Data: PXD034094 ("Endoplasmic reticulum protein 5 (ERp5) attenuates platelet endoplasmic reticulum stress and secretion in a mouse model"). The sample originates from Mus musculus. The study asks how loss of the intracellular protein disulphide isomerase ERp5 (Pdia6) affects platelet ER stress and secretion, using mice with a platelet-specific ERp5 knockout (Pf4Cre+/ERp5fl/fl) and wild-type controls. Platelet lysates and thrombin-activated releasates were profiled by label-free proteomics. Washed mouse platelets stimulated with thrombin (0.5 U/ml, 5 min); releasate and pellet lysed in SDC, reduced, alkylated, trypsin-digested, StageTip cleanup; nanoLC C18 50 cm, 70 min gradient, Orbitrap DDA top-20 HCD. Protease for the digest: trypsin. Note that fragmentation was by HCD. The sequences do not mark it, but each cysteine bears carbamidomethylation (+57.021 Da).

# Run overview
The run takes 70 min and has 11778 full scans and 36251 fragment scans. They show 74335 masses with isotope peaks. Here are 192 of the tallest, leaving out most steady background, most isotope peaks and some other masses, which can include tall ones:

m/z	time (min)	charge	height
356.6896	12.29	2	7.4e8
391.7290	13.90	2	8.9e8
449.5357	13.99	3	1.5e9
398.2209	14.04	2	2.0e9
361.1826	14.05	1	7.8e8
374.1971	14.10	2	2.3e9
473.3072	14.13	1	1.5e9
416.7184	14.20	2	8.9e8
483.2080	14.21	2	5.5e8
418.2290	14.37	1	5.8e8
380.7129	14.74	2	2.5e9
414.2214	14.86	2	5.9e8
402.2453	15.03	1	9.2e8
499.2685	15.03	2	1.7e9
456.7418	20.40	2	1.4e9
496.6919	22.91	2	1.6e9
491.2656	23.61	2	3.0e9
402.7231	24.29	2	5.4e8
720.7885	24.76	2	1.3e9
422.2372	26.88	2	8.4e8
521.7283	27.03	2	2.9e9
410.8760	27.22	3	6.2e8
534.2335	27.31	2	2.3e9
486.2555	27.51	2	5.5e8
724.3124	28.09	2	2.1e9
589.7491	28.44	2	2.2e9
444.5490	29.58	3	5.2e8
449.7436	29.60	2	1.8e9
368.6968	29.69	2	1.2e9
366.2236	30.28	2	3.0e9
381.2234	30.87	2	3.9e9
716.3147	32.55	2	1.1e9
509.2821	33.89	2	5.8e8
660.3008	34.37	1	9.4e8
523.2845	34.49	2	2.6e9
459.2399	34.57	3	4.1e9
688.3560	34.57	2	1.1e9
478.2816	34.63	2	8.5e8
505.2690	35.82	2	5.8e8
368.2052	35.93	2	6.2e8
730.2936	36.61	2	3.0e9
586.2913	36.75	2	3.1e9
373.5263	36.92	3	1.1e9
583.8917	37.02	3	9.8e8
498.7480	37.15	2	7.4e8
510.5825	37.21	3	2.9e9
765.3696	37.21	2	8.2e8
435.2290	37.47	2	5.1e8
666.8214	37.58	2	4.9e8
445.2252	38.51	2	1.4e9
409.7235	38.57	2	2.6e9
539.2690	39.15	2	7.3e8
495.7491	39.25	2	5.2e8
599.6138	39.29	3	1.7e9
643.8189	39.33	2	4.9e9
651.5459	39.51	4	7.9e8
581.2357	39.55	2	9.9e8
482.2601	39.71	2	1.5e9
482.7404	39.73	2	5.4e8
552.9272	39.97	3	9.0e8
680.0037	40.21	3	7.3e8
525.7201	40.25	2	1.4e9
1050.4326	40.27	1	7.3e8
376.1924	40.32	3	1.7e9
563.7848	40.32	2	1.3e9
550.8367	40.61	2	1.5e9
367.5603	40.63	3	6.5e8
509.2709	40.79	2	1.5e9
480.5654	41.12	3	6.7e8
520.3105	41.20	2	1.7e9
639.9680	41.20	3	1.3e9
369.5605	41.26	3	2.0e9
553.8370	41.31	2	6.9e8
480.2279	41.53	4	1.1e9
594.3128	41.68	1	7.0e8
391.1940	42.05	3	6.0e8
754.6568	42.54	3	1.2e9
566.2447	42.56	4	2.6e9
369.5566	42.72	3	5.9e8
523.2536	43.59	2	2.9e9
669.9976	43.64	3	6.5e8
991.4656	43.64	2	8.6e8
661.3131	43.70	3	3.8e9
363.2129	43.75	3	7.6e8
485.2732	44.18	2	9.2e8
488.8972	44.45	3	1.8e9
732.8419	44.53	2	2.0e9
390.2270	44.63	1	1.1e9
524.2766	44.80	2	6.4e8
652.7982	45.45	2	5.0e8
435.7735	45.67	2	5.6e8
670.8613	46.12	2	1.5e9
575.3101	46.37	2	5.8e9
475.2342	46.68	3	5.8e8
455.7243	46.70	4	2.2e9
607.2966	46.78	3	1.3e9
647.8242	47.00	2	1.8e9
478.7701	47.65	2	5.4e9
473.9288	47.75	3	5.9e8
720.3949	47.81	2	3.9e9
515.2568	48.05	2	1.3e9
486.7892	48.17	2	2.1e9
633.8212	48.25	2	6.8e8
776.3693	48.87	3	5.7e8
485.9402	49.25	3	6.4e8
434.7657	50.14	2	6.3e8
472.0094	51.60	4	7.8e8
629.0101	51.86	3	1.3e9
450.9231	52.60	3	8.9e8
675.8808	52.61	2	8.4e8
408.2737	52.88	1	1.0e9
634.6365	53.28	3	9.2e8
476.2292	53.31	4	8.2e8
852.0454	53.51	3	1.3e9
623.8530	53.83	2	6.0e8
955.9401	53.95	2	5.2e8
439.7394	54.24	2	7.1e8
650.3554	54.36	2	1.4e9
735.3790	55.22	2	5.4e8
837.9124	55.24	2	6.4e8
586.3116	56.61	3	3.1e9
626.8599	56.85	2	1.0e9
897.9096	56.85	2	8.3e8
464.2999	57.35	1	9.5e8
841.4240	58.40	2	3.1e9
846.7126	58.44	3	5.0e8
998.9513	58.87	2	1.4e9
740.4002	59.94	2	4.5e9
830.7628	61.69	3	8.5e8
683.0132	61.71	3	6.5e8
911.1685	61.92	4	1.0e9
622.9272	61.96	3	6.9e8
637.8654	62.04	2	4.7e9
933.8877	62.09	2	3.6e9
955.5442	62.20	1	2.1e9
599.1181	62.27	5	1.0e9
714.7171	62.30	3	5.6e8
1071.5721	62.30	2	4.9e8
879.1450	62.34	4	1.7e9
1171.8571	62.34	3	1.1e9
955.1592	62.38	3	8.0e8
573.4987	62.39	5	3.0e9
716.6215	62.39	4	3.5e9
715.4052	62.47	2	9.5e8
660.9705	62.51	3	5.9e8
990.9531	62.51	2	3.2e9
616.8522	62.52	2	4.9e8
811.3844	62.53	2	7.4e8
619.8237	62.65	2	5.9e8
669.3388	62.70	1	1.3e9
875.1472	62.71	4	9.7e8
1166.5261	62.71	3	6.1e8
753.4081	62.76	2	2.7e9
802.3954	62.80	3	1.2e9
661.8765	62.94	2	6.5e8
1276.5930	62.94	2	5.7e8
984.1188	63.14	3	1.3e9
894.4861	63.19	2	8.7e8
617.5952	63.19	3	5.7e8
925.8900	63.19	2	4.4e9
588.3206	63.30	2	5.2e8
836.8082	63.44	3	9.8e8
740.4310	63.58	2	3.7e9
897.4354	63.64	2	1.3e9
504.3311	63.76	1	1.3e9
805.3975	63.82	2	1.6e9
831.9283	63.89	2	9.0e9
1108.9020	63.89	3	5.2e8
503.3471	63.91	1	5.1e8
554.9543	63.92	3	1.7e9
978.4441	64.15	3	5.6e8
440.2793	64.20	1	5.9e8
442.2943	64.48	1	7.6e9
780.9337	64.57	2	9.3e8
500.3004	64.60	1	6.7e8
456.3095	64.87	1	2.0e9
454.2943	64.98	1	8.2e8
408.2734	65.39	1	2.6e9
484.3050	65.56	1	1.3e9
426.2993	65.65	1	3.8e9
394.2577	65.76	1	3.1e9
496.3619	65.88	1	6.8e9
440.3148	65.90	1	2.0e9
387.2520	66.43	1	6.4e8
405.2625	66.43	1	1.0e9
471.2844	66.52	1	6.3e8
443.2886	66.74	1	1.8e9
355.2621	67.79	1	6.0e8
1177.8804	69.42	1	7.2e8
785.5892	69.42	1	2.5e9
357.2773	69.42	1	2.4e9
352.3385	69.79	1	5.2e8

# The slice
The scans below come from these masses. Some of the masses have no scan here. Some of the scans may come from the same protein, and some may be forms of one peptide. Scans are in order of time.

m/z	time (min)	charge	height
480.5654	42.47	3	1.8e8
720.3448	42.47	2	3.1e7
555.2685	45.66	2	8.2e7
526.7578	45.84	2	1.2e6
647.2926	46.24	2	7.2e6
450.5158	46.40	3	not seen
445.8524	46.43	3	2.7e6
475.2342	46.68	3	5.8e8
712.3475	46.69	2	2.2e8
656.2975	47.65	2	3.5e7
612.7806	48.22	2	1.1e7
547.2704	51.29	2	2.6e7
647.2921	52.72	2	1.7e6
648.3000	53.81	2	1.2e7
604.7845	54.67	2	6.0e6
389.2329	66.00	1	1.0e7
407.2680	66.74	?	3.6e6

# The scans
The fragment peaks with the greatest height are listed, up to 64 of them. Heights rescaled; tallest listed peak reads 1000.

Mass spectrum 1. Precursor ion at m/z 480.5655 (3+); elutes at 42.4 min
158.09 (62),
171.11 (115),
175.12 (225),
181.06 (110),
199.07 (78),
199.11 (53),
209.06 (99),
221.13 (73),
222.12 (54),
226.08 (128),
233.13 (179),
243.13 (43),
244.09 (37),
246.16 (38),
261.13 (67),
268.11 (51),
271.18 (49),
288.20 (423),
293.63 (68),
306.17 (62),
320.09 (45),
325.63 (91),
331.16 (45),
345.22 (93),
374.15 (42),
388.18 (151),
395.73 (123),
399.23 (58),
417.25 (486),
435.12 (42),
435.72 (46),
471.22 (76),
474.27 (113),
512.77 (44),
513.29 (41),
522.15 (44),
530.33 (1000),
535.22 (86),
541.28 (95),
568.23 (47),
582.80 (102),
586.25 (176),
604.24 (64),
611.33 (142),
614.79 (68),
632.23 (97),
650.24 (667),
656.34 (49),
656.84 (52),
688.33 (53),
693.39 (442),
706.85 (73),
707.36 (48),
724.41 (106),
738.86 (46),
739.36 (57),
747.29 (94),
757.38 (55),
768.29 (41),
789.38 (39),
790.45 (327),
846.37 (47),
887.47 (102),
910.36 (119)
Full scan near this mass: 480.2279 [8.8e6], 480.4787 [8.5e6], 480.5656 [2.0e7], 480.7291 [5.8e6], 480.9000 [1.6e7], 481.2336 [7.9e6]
Fragment ions:
- 530.33: y4
- 650.24: b6
- 417.25: y3
- 693.39: y5
- 288.20: y2
- 790.45: y6
- 175.12: y1
- 233.13: PY-CO internal
- 586.25: b6-CH4SO
- 388.18: b4
- 395.73: y6++
- 910.36: b8
- 632.23: b6-H2O
- 747.29: b7
- 325.63: b6++
- 535.22: b5
- 471.22: b5-CH4SO
- 261.13: PY internal
- 158.09: y1-NH3
- 399.23: y3-H2O
- 199.11: b2-NH3
- 268.11: b5++
- 271.18: y2-NH3
- 568.23: b10-NH3++
- 846.37: b8-CH4SO
- 320.09: DGM[Oxidation] internal
- 331.16: b3
- 243.13: IE internal
- 435.12: DGM[Oxidation]D internal
- 374.15: b7++
What it could be:
#1 KSDGM[Oxidation]DPYIELR (0.99)
Protein: Chemokine subfamily B Cys-X-Cys (Ppbp, Q9EQI5)

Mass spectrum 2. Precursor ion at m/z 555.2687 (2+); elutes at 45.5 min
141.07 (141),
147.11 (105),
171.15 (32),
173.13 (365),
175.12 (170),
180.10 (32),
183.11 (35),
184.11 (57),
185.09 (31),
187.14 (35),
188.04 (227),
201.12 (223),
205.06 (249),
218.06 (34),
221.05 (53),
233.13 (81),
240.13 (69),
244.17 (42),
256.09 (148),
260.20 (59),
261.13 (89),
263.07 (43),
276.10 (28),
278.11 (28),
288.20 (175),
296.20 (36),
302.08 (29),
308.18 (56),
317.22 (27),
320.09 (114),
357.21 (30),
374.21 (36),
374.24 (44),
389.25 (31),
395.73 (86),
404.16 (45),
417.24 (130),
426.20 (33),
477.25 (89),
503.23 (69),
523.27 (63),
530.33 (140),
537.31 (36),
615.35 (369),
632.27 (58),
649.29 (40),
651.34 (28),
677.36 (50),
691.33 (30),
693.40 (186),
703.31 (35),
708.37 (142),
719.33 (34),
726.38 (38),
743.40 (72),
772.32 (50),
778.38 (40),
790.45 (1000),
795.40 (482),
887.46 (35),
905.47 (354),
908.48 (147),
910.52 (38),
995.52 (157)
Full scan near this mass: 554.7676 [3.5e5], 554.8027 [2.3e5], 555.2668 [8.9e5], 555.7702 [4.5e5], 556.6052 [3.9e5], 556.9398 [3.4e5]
Against scan 1, the neutral mass is about 330.15 Da lighter. Shared peaks include scan 1's y1, y2, y3, y4, y5, y6 and y6++. Moved by the same mass: scan 1's b5 to 205.06 (b2 here), b6 to 320.09 (b3 here).
Fragment ions:
- 790.45: y6
- 905.47: y7
- 205.06: b2
- 693.40: y5
- 288.20: y2
- 175.12: y1
- 256.09: b3-CH4SO
- 141.07: b2-CH4SO
- 530.33: y4
- 417.24: y3
- 320.09: b3
- 395.73: y6++
- 523.27: parent-CH4SO++
- 887.46: y7-H2O
- 302.08: b3-H2O
What it could be:
#1 GM[Oxidation]DPYIELR (0.99)
Protein: Chemokine subfamily B Cys-X-Cys (Ppbp, Q9EQI5)

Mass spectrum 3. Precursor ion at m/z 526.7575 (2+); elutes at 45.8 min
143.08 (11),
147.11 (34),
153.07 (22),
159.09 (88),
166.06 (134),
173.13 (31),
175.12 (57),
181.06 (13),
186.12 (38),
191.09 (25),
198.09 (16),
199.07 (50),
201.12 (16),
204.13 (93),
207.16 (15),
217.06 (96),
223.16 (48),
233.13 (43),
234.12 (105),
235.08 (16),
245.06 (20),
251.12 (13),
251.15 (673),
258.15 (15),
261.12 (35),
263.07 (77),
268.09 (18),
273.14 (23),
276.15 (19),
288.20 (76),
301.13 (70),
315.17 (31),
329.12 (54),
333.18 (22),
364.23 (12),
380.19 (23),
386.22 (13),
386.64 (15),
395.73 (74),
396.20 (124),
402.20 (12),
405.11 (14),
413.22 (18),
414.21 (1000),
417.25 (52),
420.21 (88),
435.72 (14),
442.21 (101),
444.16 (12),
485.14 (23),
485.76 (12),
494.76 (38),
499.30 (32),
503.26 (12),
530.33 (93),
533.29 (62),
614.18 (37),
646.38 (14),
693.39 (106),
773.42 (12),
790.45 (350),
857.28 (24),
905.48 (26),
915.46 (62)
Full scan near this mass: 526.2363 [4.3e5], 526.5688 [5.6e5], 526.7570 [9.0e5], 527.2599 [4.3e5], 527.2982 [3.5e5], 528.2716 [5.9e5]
Against scan 2, this peptide measures about 57.02 Da lighter. Shared peaks include that scan's y1, y2, y3, y4, y5, y6, y6++ and y7. Shifted by that mass: scan 2's b3 to 263.07 (b2 here).
Fragment ions:
- 790.45: y6
- 693.39: y5
- 530.33: y4
- 263.07: b2
- 288.20: y2
- 395.73: y6++
- 175.12: y1
- 417.25: y3
- 199.07: b2-CH4SO
- 494.76: parent-CH4SO++
- 905.48: y7
- 245.06: b2-H2O
- 235.08: a2
- 773.42: y6-NH3
What it could be:
#1 M[Oxidation]DPYIELR (0.99)
Protein: Chemokine subfamily B Cys-X-Cys (Ppbp, Q9EQI5)

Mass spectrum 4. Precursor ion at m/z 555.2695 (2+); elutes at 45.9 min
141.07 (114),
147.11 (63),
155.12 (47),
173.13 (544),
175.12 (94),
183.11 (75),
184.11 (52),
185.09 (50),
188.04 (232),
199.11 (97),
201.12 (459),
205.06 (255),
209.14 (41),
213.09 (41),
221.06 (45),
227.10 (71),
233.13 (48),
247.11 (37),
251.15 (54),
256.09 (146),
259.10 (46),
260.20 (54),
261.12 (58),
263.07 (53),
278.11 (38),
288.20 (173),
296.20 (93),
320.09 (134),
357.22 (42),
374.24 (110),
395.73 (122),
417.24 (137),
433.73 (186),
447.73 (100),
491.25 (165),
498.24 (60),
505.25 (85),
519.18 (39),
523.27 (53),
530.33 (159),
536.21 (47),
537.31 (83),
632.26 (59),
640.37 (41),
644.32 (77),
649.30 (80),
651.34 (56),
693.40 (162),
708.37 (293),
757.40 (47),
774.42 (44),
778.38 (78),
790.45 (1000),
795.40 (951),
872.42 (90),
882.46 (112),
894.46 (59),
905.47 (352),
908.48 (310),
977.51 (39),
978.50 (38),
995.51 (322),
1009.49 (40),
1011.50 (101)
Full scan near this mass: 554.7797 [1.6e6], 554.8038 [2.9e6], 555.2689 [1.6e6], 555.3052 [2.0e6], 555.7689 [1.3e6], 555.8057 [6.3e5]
The same precursor as scan 2 and at about the same time. Recurring here: that scan's y1, y2, y3, y4, y5, y6, y6++ and y7.
Fragment ions:
- 790.45: y6
- 905.47: y7
- 205.06: b2
- 288.20: y2
- 693.40: y5
- 530.33: y4
- 256.09: b3-CH4SO
- 417.24: y3
- 320.09: b3
- 395.73: y6++
- 141.07: b2-CH4SO
- 175.12: y1
- 523.27: parent-CH4SO++
What it could be:
#1 GM[Oxidation]DPYIELR (0.99)
Protein: Chemokine subfamily B Cys-X-Cys (Ppbp, Q9EQI5)

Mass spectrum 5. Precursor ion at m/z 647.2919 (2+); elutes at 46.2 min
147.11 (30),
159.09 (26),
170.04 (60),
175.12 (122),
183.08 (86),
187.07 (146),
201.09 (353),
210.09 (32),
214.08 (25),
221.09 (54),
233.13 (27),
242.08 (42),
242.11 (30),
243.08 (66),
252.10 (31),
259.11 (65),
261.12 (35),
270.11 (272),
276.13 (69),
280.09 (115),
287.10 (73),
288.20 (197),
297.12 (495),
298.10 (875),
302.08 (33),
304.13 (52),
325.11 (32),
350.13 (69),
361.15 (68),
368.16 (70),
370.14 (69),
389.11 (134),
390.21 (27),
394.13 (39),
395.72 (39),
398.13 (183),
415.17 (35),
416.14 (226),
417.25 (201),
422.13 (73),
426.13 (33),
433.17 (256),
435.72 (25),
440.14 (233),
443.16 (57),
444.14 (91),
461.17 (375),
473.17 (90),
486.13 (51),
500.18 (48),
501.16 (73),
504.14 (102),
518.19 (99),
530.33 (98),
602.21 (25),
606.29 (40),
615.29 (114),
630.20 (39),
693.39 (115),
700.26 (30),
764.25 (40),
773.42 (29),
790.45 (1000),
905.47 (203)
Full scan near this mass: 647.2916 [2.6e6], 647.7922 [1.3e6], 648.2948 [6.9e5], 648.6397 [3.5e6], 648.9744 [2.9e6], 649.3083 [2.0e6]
Relative to scan 1, the neutral mass is about 146.11 Da lighter. Recurring here: scan 1's y1, y2, y3, y4, y5, y6 and y6++. Shifted by that mass: scan 1's b4 to 242.08 (b3 here), b5 to 389.11 (b4 here), b6 to 504.14 (b5 here), b8 to 764.25 (b7 here).
Fragment ions:
- 790.45: y6
- 440.14: b5-CH4SO
- 905.47: y7
- 417.25: y3
- 288.20: y2
- 389.11: b4
- 175.12: y1
- 693.39: y5
- 615.29: parent-CH4SO++
- 504.14: b5
- 530.33: y4
- 486.13: b5-H2O
- 242.08: b3
- 764.25: b7
- 395.72: y6++
- 302.08: D[Dehydrated]GM[Oxidation] internal
- 325.11: b4-CH4SO
- 700.26: b7-CH4SO
- 773.42: y6-NH3
- 214.08: a3
What it could be:
#1 SD[Dehydrated]GM[Oxidation]DPYIELR (0.50)
#2 S[Dehydrated]DGM[Oxidation]DPYIELR (0.40)
The doubt is over which residue is modified.
Protein: Chemokine subfamily B Cys-X-Cys (Ppbp, Q9EQI5)

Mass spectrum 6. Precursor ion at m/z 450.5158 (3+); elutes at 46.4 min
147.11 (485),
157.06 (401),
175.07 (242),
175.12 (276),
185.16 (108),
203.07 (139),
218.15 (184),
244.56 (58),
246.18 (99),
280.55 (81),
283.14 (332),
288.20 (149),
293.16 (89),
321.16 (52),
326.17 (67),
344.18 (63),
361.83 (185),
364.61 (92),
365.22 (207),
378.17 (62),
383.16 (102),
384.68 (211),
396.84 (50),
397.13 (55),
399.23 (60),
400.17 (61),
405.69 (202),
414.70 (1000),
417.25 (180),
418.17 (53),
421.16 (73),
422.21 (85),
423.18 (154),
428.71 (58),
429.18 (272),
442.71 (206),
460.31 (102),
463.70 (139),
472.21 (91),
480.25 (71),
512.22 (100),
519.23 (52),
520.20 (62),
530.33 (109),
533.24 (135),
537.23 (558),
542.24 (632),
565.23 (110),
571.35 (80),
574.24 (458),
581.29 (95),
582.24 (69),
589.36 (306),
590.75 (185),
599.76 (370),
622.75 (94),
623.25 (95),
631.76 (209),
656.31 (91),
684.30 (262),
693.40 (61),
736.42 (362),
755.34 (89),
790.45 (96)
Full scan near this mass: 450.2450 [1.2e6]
Against scan 1, this peptide measures about 90.15 Da lighter. Recurring here: scan 1's y1, y2, y3, y4, y5 and y6.
Fragment ions:
- 542.24: y9-CH4SO++
- 574.24: y9++
- 599.76: y10-CH4SO++
- 175.12: y1
- 429.18: parent-CH4SO+++
- 175.07: a2
- 631.76: y10++
- 417.25: y3
- 288.20: y2
- 203.07: b2
- 463.70: y7-NH3++
- 565.23: y9-H2O++
- 530.33: y4
- 383.16: y9+++
- 790.45: y6
- 623.25: y10-H2O++ 13C
- 622.75: y10-H2O++
- 472.21: y7++
- 693.40: y5
- 399.23: y3-H2O
What it could be:
#1 SDGM[Oxidation]DPYIELR, carrying a calcium ion in place of two protons (+37.947 Da) at an undetermined site (0.90)
Protein: Chemokine subfamily B Cys-X-Cys (Ppbp, Q9EQI5)

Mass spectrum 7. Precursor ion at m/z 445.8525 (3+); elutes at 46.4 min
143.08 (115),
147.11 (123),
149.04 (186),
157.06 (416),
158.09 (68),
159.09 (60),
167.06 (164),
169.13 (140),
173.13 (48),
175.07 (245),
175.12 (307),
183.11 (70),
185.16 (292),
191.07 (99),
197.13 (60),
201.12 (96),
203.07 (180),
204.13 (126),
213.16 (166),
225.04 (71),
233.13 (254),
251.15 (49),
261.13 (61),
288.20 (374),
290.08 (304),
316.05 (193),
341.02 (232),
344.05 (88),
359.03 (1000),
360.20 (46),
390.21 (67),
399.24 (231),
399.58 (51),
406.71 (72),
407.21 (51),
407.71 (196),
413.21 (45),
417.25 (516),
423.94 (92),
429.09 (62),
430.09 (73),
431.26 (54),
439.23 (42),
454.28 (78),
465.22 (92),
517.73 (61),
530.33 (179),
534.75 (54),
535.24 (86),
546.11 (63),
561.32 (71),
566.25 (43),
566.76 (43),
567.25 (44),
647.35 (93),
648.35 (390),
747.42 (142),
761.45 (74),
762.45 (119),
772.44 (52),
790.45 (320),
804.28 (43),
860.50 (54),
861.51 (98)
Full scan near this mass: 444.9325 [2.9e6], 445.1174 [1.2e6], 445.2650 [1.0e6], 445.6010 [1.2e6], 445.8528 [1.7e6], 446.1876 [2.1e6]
Compared with scan 6, the neutral mass is about 13.99 Da lighter. Recurring here: that scan's b2, y1, y2, y3, y4 and y6. Moved by the same mass, divided by the ion's charge: scan 6's y7++ to 465.22.
Fragment ions:
- 417.25: y3
- 288.20: y2
- 790.45: y6
- 175.12: y1
- 175.07: a2
- 399.24: y3-H2O
- 203.07: b2
- 530.33: y4
- 465.22: y7++
- 344.05: GM[Oxidation]D[Cation:Al] internal
- 158.09: y1-NH3
- 546.11: b5
- 772.44: y6-H2O
What it could be:
#1 SDGM[Oxidation]DPYIELR with an aluminium ion in place of three protons (+23.958 Da); the site is not settled (0.90)
Protein: Chemokine subfamily B Cys-X-Cys (Ppbp, Q9EQI5)

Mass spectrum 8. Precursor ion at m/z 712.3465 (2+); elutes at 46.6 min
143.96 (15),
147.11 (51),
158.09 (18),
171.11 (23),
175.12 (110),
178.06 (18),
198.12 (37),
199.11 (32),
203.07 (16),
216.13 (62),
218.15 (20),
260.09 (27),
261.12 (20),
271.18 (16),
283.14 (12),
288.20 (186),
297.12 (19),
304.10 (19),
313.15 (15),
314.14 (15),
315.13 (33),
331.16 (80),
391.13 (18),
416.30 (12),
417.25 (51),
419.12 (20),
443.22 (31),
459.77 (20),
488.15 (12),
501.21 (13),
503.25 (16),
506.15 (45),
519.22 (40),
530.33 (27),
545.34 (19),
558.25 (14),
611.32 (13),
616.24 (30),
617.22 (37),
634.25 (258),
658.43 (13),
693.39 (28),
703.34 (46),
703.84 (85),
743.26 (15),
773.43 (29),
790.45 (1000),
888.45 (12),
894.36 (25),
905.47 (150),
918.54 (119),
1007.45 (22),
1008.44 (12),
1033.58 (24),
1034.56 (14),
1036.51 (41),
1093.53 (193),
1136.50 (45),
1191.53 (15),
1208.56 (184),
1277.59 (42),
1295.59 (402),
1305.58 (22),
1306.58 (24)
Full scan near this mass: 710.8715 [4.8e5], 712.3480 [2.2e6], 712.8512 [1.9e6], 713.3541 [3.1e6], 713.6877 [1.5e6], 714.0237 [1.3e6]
Relative to scan 1, the neutral mass is about 16.00 Da lighter. Recurring here: that scan's b3, y1, y2, y3, y4, y5 and y6. Moved by the same mass: scan 1's b5 to 519.22, b6 to 634.25, b8 to 894.36.
Fragment ions:
- 790.45: y6
- 1295.59: y11
- 634.25: b6
- 1093.53: y9
- 288.20: y2
- 1208.56: y10
- 905.47: y7
- 175.12: y1
- 703.84: parent-NH3++
- 331.16: b3
- 216.13: b2
- 417.25: y3
- 703.34: parent-H2O++
- 1136.50: b10
- 1277.59: y11-H2O
- 1036.51: y8
- 519.22: b5
- 617.22: b6-NH3
- 198.12: b2-H2O
- 199.11: b2-NH3
- 616.24: b6-H2O
- 773.43: y6-NH3
- 693.39: y5
- 260.09: SDG internal
- 530.33: y4
- 894.36: b8
- 1007.45: b9
- 419.12: DGMD internal
- 261.12: PY internal
- 304.10: DGM internal
- 158.09: y1-NH3
- 391.13: SDGM internal
- 203.07: SD internal
- 503.25: PYIE internal
- 271.18: y2-NH3
- 313.15: b3-H2O
- 1191.53: y10-NH3
- 314.14: b3-NH3
- 501.21: b5-H2O
- 888.45: y7-NH3
What it could be:
#1 KSDGMDPYIELR (0.99)
Protein: Chemokine subfamily B Cys-X-Cys (Ppbp, Q9EQI5)

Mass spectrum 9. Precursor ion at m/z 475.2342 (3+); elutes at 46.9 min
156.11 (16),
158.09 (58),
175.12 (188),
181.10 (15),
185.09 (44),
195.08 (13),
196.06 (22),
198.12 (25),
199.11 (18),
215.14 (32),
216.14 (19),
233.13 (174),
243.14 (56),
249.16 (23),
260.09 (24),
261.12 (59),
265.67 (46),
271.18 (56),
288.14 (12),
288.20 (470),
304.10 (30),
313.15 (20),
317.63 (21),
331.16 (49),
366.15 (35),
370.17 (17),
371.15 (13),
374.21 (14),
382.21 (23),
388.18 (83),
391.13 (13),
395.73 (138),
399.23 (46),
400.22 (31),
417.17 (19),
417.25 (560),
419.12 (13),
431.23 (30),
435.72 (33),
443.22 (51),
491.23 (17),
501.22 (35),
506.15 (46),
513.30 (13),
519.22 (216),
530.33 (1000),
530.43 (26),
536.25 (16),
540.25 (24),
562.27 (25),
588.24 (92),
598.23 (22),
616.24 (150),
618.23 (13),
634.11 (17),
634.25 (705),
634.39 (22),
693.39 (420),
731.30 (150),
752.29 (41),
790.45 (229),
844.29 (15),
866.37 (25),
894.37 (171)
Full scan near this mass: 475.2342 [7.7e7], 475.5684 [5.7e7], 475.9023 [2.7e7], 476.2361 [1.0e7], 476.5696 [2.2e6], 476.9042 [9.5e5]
Same neutral mass as scan 8, in a different charge state and at about the same time. Recurring here: scan 8's b6, b8, y1, y2, y3, y4, y5 and y6.
Fragment ions:
- 530.33: y4
- 634.25: b6
- 417.25: y3
- 288.20: y2
- 693.39: y5
- 790.45: y6
- 519.22: b5
- 175.12: y1
- 233.13: PY-CO internal
- 894.37: b8
- 616.24: b6-H2O
- 731.30: b7
- 395.73: y6++
- 388.18: b4
- 261.12: PY internal
- 158.09: y1-NH3
- 271.18: y2-NH3
- 243.14: IE internal
- 331.16: b3
- 399.23: y3-H2O
- 265.67: y4++
- 501.22: b5-H2O
- 366.15: b7++
- 215.14: IE-CO internal
- 400.22: y3-NH3
- 304.10: DGM internal
- 866.37: a8
- 198.12: b2-H2O
- 260.09: SDG internal
- 317.63: b6++
- 313.15: b3-H2O
- 216.14: b2
- 199.11: b2-NH3
- 491.23: a5
- 370.17: b4-H2O
- 391.13: SDGM internal
- 513.30: y4-NH3
- 371.15: b4-NH3
- 419.12: DGMD internal
What it could be:
#1 KSDGMDPYIELR (0.99)
Protein: Chemokine subfamily B Cys-X-Cys (Ppbp, Q9EQI5)

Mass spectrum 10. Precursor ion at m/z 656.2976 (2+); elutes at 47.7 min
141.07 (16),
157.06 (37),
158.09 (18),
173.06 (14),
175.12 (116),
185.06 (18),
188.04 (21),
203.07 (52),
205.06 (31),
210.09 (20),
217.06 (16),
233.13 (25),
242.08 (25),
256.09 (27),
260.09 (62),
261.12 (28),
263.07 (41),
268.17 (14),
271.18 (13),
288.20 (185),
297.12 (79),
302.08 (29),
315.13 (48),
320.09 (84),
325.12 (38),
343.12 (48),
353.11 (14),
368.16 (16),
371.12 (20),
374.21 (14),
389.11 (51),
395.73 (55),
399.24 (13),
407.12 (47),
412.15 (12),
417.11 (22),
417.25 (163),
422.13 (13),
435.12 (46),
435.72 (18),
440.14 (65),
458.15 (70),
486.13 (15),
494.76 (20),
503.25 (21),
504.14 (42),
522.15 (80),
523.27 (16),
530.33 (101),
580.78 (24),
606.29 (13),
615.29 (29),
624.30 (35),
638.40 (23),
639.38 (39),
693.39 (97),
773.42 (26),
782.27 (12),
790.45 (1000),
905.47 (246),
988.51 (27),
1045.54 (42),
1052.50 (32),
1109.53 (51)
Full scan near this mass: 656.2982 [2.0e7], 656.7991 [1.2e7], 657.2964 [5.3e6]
Against scan 7, this peptide measures about 23.96 Da lighter. Shared peaks include that scan's b2, y1, y2, y3, y4 and y6. Shifted by that mass: that scan's b5 to 522.15.
Fragment ions:
- 790.45: y6
- 905.47: y7
- 288.20: y2
- 417.25: y3
- 175.12: y1
- 530.33: y4
- 693.39: y5
- 320.09: DGM[Oxidation] internal
- 522.15: b5
- 458.15: b5-CH4SO
- 260.09: b3
- 395.73: y6++
- 203.07: b2
- 1109.53: y9
- 389.11: b4-H2O
- 343.12: b4-CH4SO
- 407.12: b4
- 435.12: DGM[Oxidation]D internal
- 504.14: b5-H2O
- 1045.54: y9-CH4SO
- 263.07: M[Oxidation]D internal
- 624.30: parent-CH4SO++
- 1052.50: y8
- 205.06: GM[Oxidation] internal
- 261.12: PY internal
- 988.51: y8-CH4SO
- 773.42: y6-NH3
- 242.08: b3-H2O
- 233.13: PY-CO internal
- 503.25: PYIE internal
- 158.09: y1-NH3
- 185.06: b2-H2O
- 374.21: PYI internal
- 173.06: DG internal
- 399.24: y3-H2O
- 271.18: y2-NH3
- 782.27: b7
What it could be:
#1 SDGM[Oxidation]DPYIELR (0.99)
Protein: Chemokine subfamily B Cys-X-Cys (Ppbp, Q9EQI5)

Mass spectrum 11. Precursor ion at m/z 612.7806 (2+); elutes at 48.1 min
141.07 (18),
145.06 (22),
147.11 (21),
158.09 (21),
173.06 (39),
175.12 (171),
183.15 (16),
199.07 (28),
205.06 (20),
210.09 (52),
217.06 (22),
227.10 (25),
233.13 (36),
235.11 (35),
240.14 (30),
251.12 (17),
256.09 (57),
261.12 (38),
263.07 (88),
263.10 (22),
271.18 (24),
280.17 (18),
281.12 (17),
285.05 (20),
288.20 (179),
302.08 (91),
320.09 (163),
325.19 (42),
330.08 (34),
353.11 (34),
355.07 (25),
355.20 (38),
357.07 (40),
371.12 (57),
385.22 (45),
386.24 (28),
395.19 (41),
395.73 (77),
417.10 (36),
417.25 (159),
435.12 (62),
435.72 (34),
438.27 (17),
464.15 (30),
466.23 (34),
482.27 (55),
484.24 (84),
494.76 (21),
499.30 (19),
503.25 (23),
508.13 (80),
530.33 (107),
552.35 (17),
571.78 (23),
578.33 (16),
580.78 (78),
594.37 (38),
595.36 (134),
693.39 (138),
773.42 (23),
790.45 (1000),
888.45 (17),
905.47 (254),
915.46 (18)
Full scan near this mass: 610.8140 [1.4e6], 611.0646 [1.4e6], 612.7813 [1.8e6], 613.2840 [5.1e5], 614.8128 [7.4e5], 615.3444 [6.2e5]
Against scan 10, this peptide measures about 87.03 Da lighter. The peaks in common include scan 10's y1, y2, y3, y4, y5, y6, y6++ and y7. Moved by the same mass: that scan's b3 to 173.06 (b2 here), b4 to 320.09 (b3 here), b5 to 435.12 (b4 here).
Fragment ions:
- 790.45: y6
- 905.47: y7
- 288.20: y2
- 175.12: y1
- 320.09: b3
- 417.25: y3
- 693.39: y5
- 530.33: y4
- 302.08: b3-H2O
- 263.07: M[Oxidation]D internal
- 580.78: parent-CH4SO++
- 395.73: y6++
- 435.12: b4
- 371.12: b4-CH4SO
- 256.09: b3-CH4SO
- 173.06: b2
- 261.12: PY internal
- 417.10: b4-H2O
- 233.13: PY-CO internal
- 271.18: y2-NH3
- 773.42: y6-NH3
- 503.25: PYIE internal
- 145.06: a2
- 158.09: y1-NH3
- 205.06: GM[Oxidation] internal
- 888.45: y7-NH3
What it could be:
#1 DGM[Oxidation]DPYIELR (0.99)
Protein: Chemokine subfamily B Cys-X-Cys (Ppbp, Q9EQI5)

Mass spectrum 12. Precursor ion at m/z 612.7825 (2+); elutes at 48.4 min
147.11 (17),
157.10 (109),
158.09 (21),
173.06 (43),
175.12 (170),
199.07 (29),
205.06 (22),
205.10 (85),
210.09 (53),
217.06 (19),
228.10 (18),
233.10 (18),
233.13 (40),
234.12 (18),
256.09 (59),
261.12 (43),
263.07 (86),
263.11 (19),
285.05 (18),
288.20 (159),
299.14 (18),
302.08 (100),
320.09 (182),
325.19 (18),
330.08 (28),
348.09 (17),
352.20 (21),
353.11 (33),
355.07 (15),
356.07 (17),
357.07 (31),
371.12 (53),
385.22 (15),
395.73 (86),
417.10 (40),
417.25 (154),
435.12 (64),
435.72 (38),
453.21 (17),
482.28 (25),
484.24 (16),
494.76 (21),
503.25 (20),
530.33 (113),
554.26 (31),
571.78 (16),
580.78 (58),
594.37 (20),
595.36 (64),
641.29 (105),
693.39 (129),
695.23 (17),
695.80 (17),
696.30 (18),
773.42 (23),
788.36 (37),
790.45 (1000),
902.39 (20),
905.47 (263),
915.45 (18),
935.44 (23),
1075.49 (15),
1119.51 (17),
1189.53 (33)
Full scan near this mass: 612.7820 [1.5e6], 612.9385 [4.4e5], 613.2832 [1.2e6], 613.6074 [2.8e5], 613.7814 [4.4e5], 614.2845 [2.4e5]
Same precursor as scan 11 and at about the same time. Shared peaks include scan 11's y1, y2, y3, y4, y5, y6, y6++ and y7.
Fragment ions:
- 790.45: y6
- 905.47: y7
- 320.09: b3
- 175.12: y1
- 288.20: y2
- 417.25: y3
- 693.39: y5
- 530.33: y4
- 302.08: b3-H2O
- 263.07: M[Oxidation]D internal
- 395.73: y6++
- 435.12: b4
- 256.09: b3-CH4SO
- 580.78: parent-CH4SO++
- 371.12: b4-CH4SO
- 261.12: PY internal
- 173.06: b2
- 233.13: PY-CO internal
- 417.10: b4-H2O
- 773.42: y6-NH3
- 205.06: GM[Oxidation] internal
- 158.09: y1-NH3
- 503.25: PYIE internal
- 695.23: b6
What it could be:
#1 DGM[Oxidation]DPYIELR (0.99)
Protein: Chemokine subfamily B Cys-X-Cys (Ppbp, Q9EQI5)

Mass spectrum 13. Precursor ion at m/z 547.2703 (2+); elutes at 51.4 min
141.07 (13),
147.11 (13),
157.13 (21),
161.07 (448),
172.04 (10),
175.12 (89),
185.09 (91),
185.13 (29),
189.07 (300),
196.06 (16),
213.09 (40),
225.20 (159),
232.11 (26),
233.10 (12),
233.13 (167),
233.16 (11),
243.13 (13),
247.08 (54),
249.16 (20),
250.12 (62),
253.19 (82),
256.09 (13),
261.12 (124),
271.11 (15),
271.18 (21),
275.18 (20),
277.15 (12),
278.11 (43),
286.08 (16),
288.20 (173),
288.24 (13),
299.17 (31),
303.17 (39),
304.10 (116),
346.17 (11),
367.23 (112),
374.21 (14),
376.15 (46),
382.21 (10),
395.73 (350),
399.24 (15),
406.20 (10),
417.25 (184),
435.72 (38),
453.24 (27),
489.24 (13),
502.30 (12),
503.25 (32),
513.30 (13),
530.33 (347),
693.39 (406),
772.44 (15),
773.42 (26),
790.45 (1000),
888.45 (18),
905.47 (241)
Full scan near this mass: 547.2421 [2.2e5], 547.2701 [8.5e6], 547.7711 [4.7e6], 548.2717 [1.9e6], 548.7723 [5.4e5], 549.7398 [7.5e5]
Against scan 2, this peptide measures about 16.00 Da lighter. Recurring here: scan 2's y1, y2, y3, y4, y5, y6, y6++ and y7. Shifted by that mass: scan 2's b2 to 189.07, b3 to 304.10.
Fragment ions:
- 790.45: y6
- 161.07: a2
- 693.39: y5
- 395.73: y6++
- 530.33: y4
- 189.07: b2
- 905.47: y7
- 417.25: y3
- 288.20: y2
- 233.13: PY-CO internal
- 261.12: PY internal
- 304.10: b3
- 185.09: DP-CO internal
- 175.12: y1
- 247.08: MD internal
- 376.15: DPY internal
- 213.09: DP internal
- 503.25: PYIE internal
- 453.24: y7++
- 773.42: y6-NH3
- 271.18: y2-NH3
- 249.16: YI-CO internal
- 888.45: y7-NH3
- 286.08: b3-H2O
- 399.24: y3-H2O
- 772.44: y6-H2O
- 374.21: PYI internal
- 513.30: y4-NH3
- 243.13: IE internal
- 277.15: YI internal
- 406.20: YIE internal
What it could be:
#1 GMDPYIELR (0.99)
Protein: Chemokine subfamily B Cys-X-Cys (Ppbp, Q9EQI5)

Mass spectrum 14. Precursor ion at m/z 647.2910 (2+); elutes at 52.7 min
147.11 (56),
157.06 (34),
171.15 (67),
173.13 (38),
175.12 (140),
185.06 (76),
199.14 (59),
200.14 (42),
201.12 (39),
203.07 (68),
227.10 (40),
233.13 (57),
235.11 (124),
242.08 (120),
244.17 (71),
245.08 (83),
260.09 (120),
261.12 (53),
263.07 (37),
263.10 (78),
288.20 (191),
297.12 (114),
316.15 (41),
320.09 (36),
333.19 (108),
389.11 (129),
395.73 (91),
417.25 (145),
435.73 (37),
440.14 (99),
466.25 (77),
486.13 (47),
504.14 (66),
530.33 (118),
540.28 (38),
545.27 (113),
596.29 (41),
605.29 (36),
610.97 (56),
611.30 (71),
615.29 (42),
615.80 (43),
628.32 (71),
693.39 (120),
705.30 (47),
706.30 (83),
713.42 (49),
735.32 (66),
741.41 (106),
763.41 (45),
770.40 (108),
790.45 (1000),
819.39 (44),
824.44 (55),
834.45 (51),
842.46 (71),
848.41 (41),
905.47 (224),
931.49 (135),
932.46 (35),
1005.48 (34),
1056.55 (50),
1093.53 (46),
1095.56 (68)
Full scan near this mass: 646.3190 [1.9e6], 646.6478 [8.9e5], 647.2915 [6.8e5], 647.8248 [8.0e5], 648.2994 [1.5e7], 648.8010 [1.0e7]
Fragment ions:
- 790.45: y6
- 905.47: y7
- 288.20: y2
- 417.25: y3
- 175.12: y1
- 389.11: b4
- 242.08: b3
- 693.39: y5
- 530.33: y4
- 440.14: b5-CH4SO
- 395.73: y6++
- 185.06: b2
- 504.14: b5
- 233.13: PY-CO internal
- 261.12: PY internal
- 486.13: b5-H2O
- 615.80: parent-CH4SO++ 13C
- 615.29: parent-CH4SO++
- 263.07: M[Oxidation]D internal
- 320.09: GM[Oxidation]D internal
- 157.06: a2
What it could be:
#1 SD[Dehydrated]GM[Oxidation]DPYIELR (0.50)
#2 S[Dehydrated]DGM[Oxidation]DPYIELR (0.35)
The doubt is over which residue is modified.
Protein: Chemokine subfamily B Cys-X-Cys (Ppbp, Q9EQI5)

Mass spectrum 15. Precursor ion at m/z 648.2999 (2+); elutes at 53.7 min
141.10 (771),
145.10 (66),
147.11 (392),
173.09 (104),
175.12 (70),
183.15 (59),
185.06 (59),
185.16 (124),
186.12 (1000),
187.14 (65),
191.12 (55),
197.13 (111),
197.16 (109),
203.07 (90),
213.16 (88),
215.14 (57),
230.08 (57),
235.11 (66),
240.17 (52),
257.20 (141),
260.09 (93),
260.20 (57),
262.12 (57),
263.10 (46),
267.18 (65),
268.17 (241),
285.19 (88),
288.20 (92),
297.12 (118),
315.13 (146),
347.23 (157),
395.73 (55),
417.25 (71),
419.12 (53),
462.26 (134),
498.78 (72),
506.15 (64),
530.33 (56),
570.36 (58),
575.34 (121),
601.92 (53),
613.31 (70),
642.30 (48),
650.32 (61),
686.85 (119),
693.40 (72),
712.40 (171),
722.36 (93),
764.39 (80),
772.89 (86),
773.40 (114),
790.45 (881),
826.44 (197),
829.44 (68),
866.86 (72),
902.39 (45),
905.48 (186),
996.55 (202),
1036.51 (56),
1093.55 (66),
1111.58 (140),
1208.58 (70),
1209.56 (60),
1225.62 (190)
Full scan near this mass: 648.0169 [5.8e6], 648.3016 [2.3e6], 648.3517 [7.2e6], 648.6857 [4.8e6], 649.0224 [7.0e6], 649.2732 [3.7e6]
Against scan 10, this peptide measures about 16.00 Da lighter. Shared peaks include that scan's y1, y2, y3, y4, y5, y6, y6++ and y7. Moved by the same mass: that scan's b5 to 506.15, y8 to 1036.51, y9 to 1093.55.
Fragment ions:
- 790.45: y6
- 905.48: y7
- 260.09: b3
- 288.20: y2
- 203.07: b2
- 693.40: y5
- 417.25: y3
- 175.12: y1
- 1208.58: y10
- 1093.55: y9
- 506.15: b5
- 185.06: b2-H2O
- 530.33: y4
- 1036.51: y8
- 395.73: y6++
- 419.12: DGMD internal
What it could be:
#1 SDGMDPYIELR (0.99)
Protein: Chemokine subfamily B Cys-X-Cys (Ppbp, Q9EQI5)

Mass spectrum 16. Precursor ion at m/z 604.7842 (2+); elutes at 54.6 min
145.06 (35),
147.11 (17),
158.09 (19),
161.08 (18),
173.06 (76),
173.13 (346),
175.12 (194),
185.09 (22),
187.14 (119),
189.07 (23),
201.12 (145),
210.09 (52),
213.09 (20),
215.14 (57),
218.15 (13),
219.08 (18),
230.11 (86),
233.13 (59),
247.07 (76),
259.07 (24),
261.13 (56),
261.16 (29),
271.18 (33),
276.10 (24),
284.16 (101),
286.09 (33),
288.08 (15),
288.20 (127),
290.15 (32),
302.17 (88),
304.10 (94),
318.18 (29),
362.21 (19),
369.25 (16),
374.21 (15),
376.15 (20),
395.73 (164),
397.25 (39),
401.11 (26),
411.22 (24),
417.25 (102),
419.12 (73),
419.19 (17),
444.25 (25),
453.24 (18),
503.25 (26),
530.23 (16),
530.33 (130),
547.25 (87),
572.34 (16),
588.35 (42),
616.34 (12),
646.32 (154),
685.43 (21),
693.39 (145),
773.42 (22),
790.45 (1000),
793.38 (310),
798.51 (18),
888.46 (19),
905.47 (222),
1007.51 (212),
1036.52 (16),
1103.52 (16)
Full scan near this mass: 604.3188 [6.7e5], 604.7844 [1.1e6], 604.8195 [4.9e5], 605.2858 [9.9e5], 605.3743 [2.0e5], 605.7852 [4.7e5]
Compared with scan 11, this peptide measures about 15.99 Da lighter. Shared peaks include scan 11's y1, y2, y3, y4, y5, y6, y6++ and y7. Shifted by that mass: that scan's b3 to 304.10, b4 to 419.12.
Fragment ions:
- 790.45: y6
- 905.47: y7
- 175.12: y1
- 395.73: y6++
- 693.39: y5
- 530.33: y4
- 288.20: y2
- 417.25: y3
- 304.10: b3
- 173.06: b2
- 247.07: MD internal
- 419.12: b4
- 233.13: PY-CO internal
- 261.13: PY internal
- 145.06: a2
- 286.09: b3-H2O
- 271.18: y2-NH3
- 503.25: PYIE internal
- 401.11: b4-H2O
- 276.10: a3
- 189.07: GM internal
- 185.09: DP-CO internal
- 773.42: y6-NH3
- 213.09: DP internal
- 376.15: DPY internal
- 158.09: y1-NH3
- 219.08: MD-CO internal
- 453.24: y7++
- 1036.52: y8
- 374.21: PYI internal
- 616.34: PYIEL internal
What it could be:
#1 DGMDPYIELR (0.99)
Protein: Chemokine subfamily B Cys-X-Cys (Ppbp, Q9EQI5)

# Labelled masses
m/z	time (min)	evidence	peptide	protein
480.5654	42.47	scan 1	KSDGM[Oxidation]DPYIELR	Ppbp
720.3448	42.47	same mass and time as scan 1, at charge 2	KSDGM[Oxidation]DPYIELR	Ppbp
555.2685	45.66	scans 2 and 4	GM[Oxidation]DPYIELR	Ppbp
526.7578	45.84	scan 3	M[Oxidation]DPYIELR	Ppbp
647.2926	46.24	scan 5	SD[Dehydrated]GM[Oxidation]DPYIELR (site uncertain)	Ppbp
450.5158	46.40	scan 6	SDGM[Oxidation]DPYIELR and a calcium ion in place of two protons (+37.947 Da), position not fixed by the fragments	Ppbp
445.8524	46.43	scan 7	SDGM[Oxidation]DPYIELR with an aluminium ion in place of three protons (+23.958 Da); the site is not settled	Ppbp
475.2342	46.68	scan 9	KSDGMDPYIELR	Ppbp
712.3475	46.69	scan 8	KSDGMDPYIELR	Ppbp
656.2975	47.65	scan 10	SDGM[Oxidation]DPYIELR	Ppbp
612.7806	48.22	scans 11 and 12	DGM[Oxidation]DPYIELR	Ppbp
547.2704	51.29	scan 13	GMDPYIELR	Ppbp
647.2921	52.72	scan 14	SD[Dehydrated]GM[Oxidation]DPYIELR (site uncertain)	Ppbp
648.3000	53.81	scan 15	SDGMDPYIELR	Ppbp
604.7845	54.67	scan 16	DGMDPYIELR	Ppbp
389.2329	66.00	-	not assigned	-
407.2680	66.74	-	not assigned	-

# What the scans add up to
- Scans 1, 2, 3, 4, 5, 6, 7, 8, 9, 10, 11, 12, 13, 14, 15 and 16: 5 peptides of Chemokine subfamily B Cys-X-Cys (Ppbp, Q9EQI5). These scans cover residues 40-51 of its 113 residues.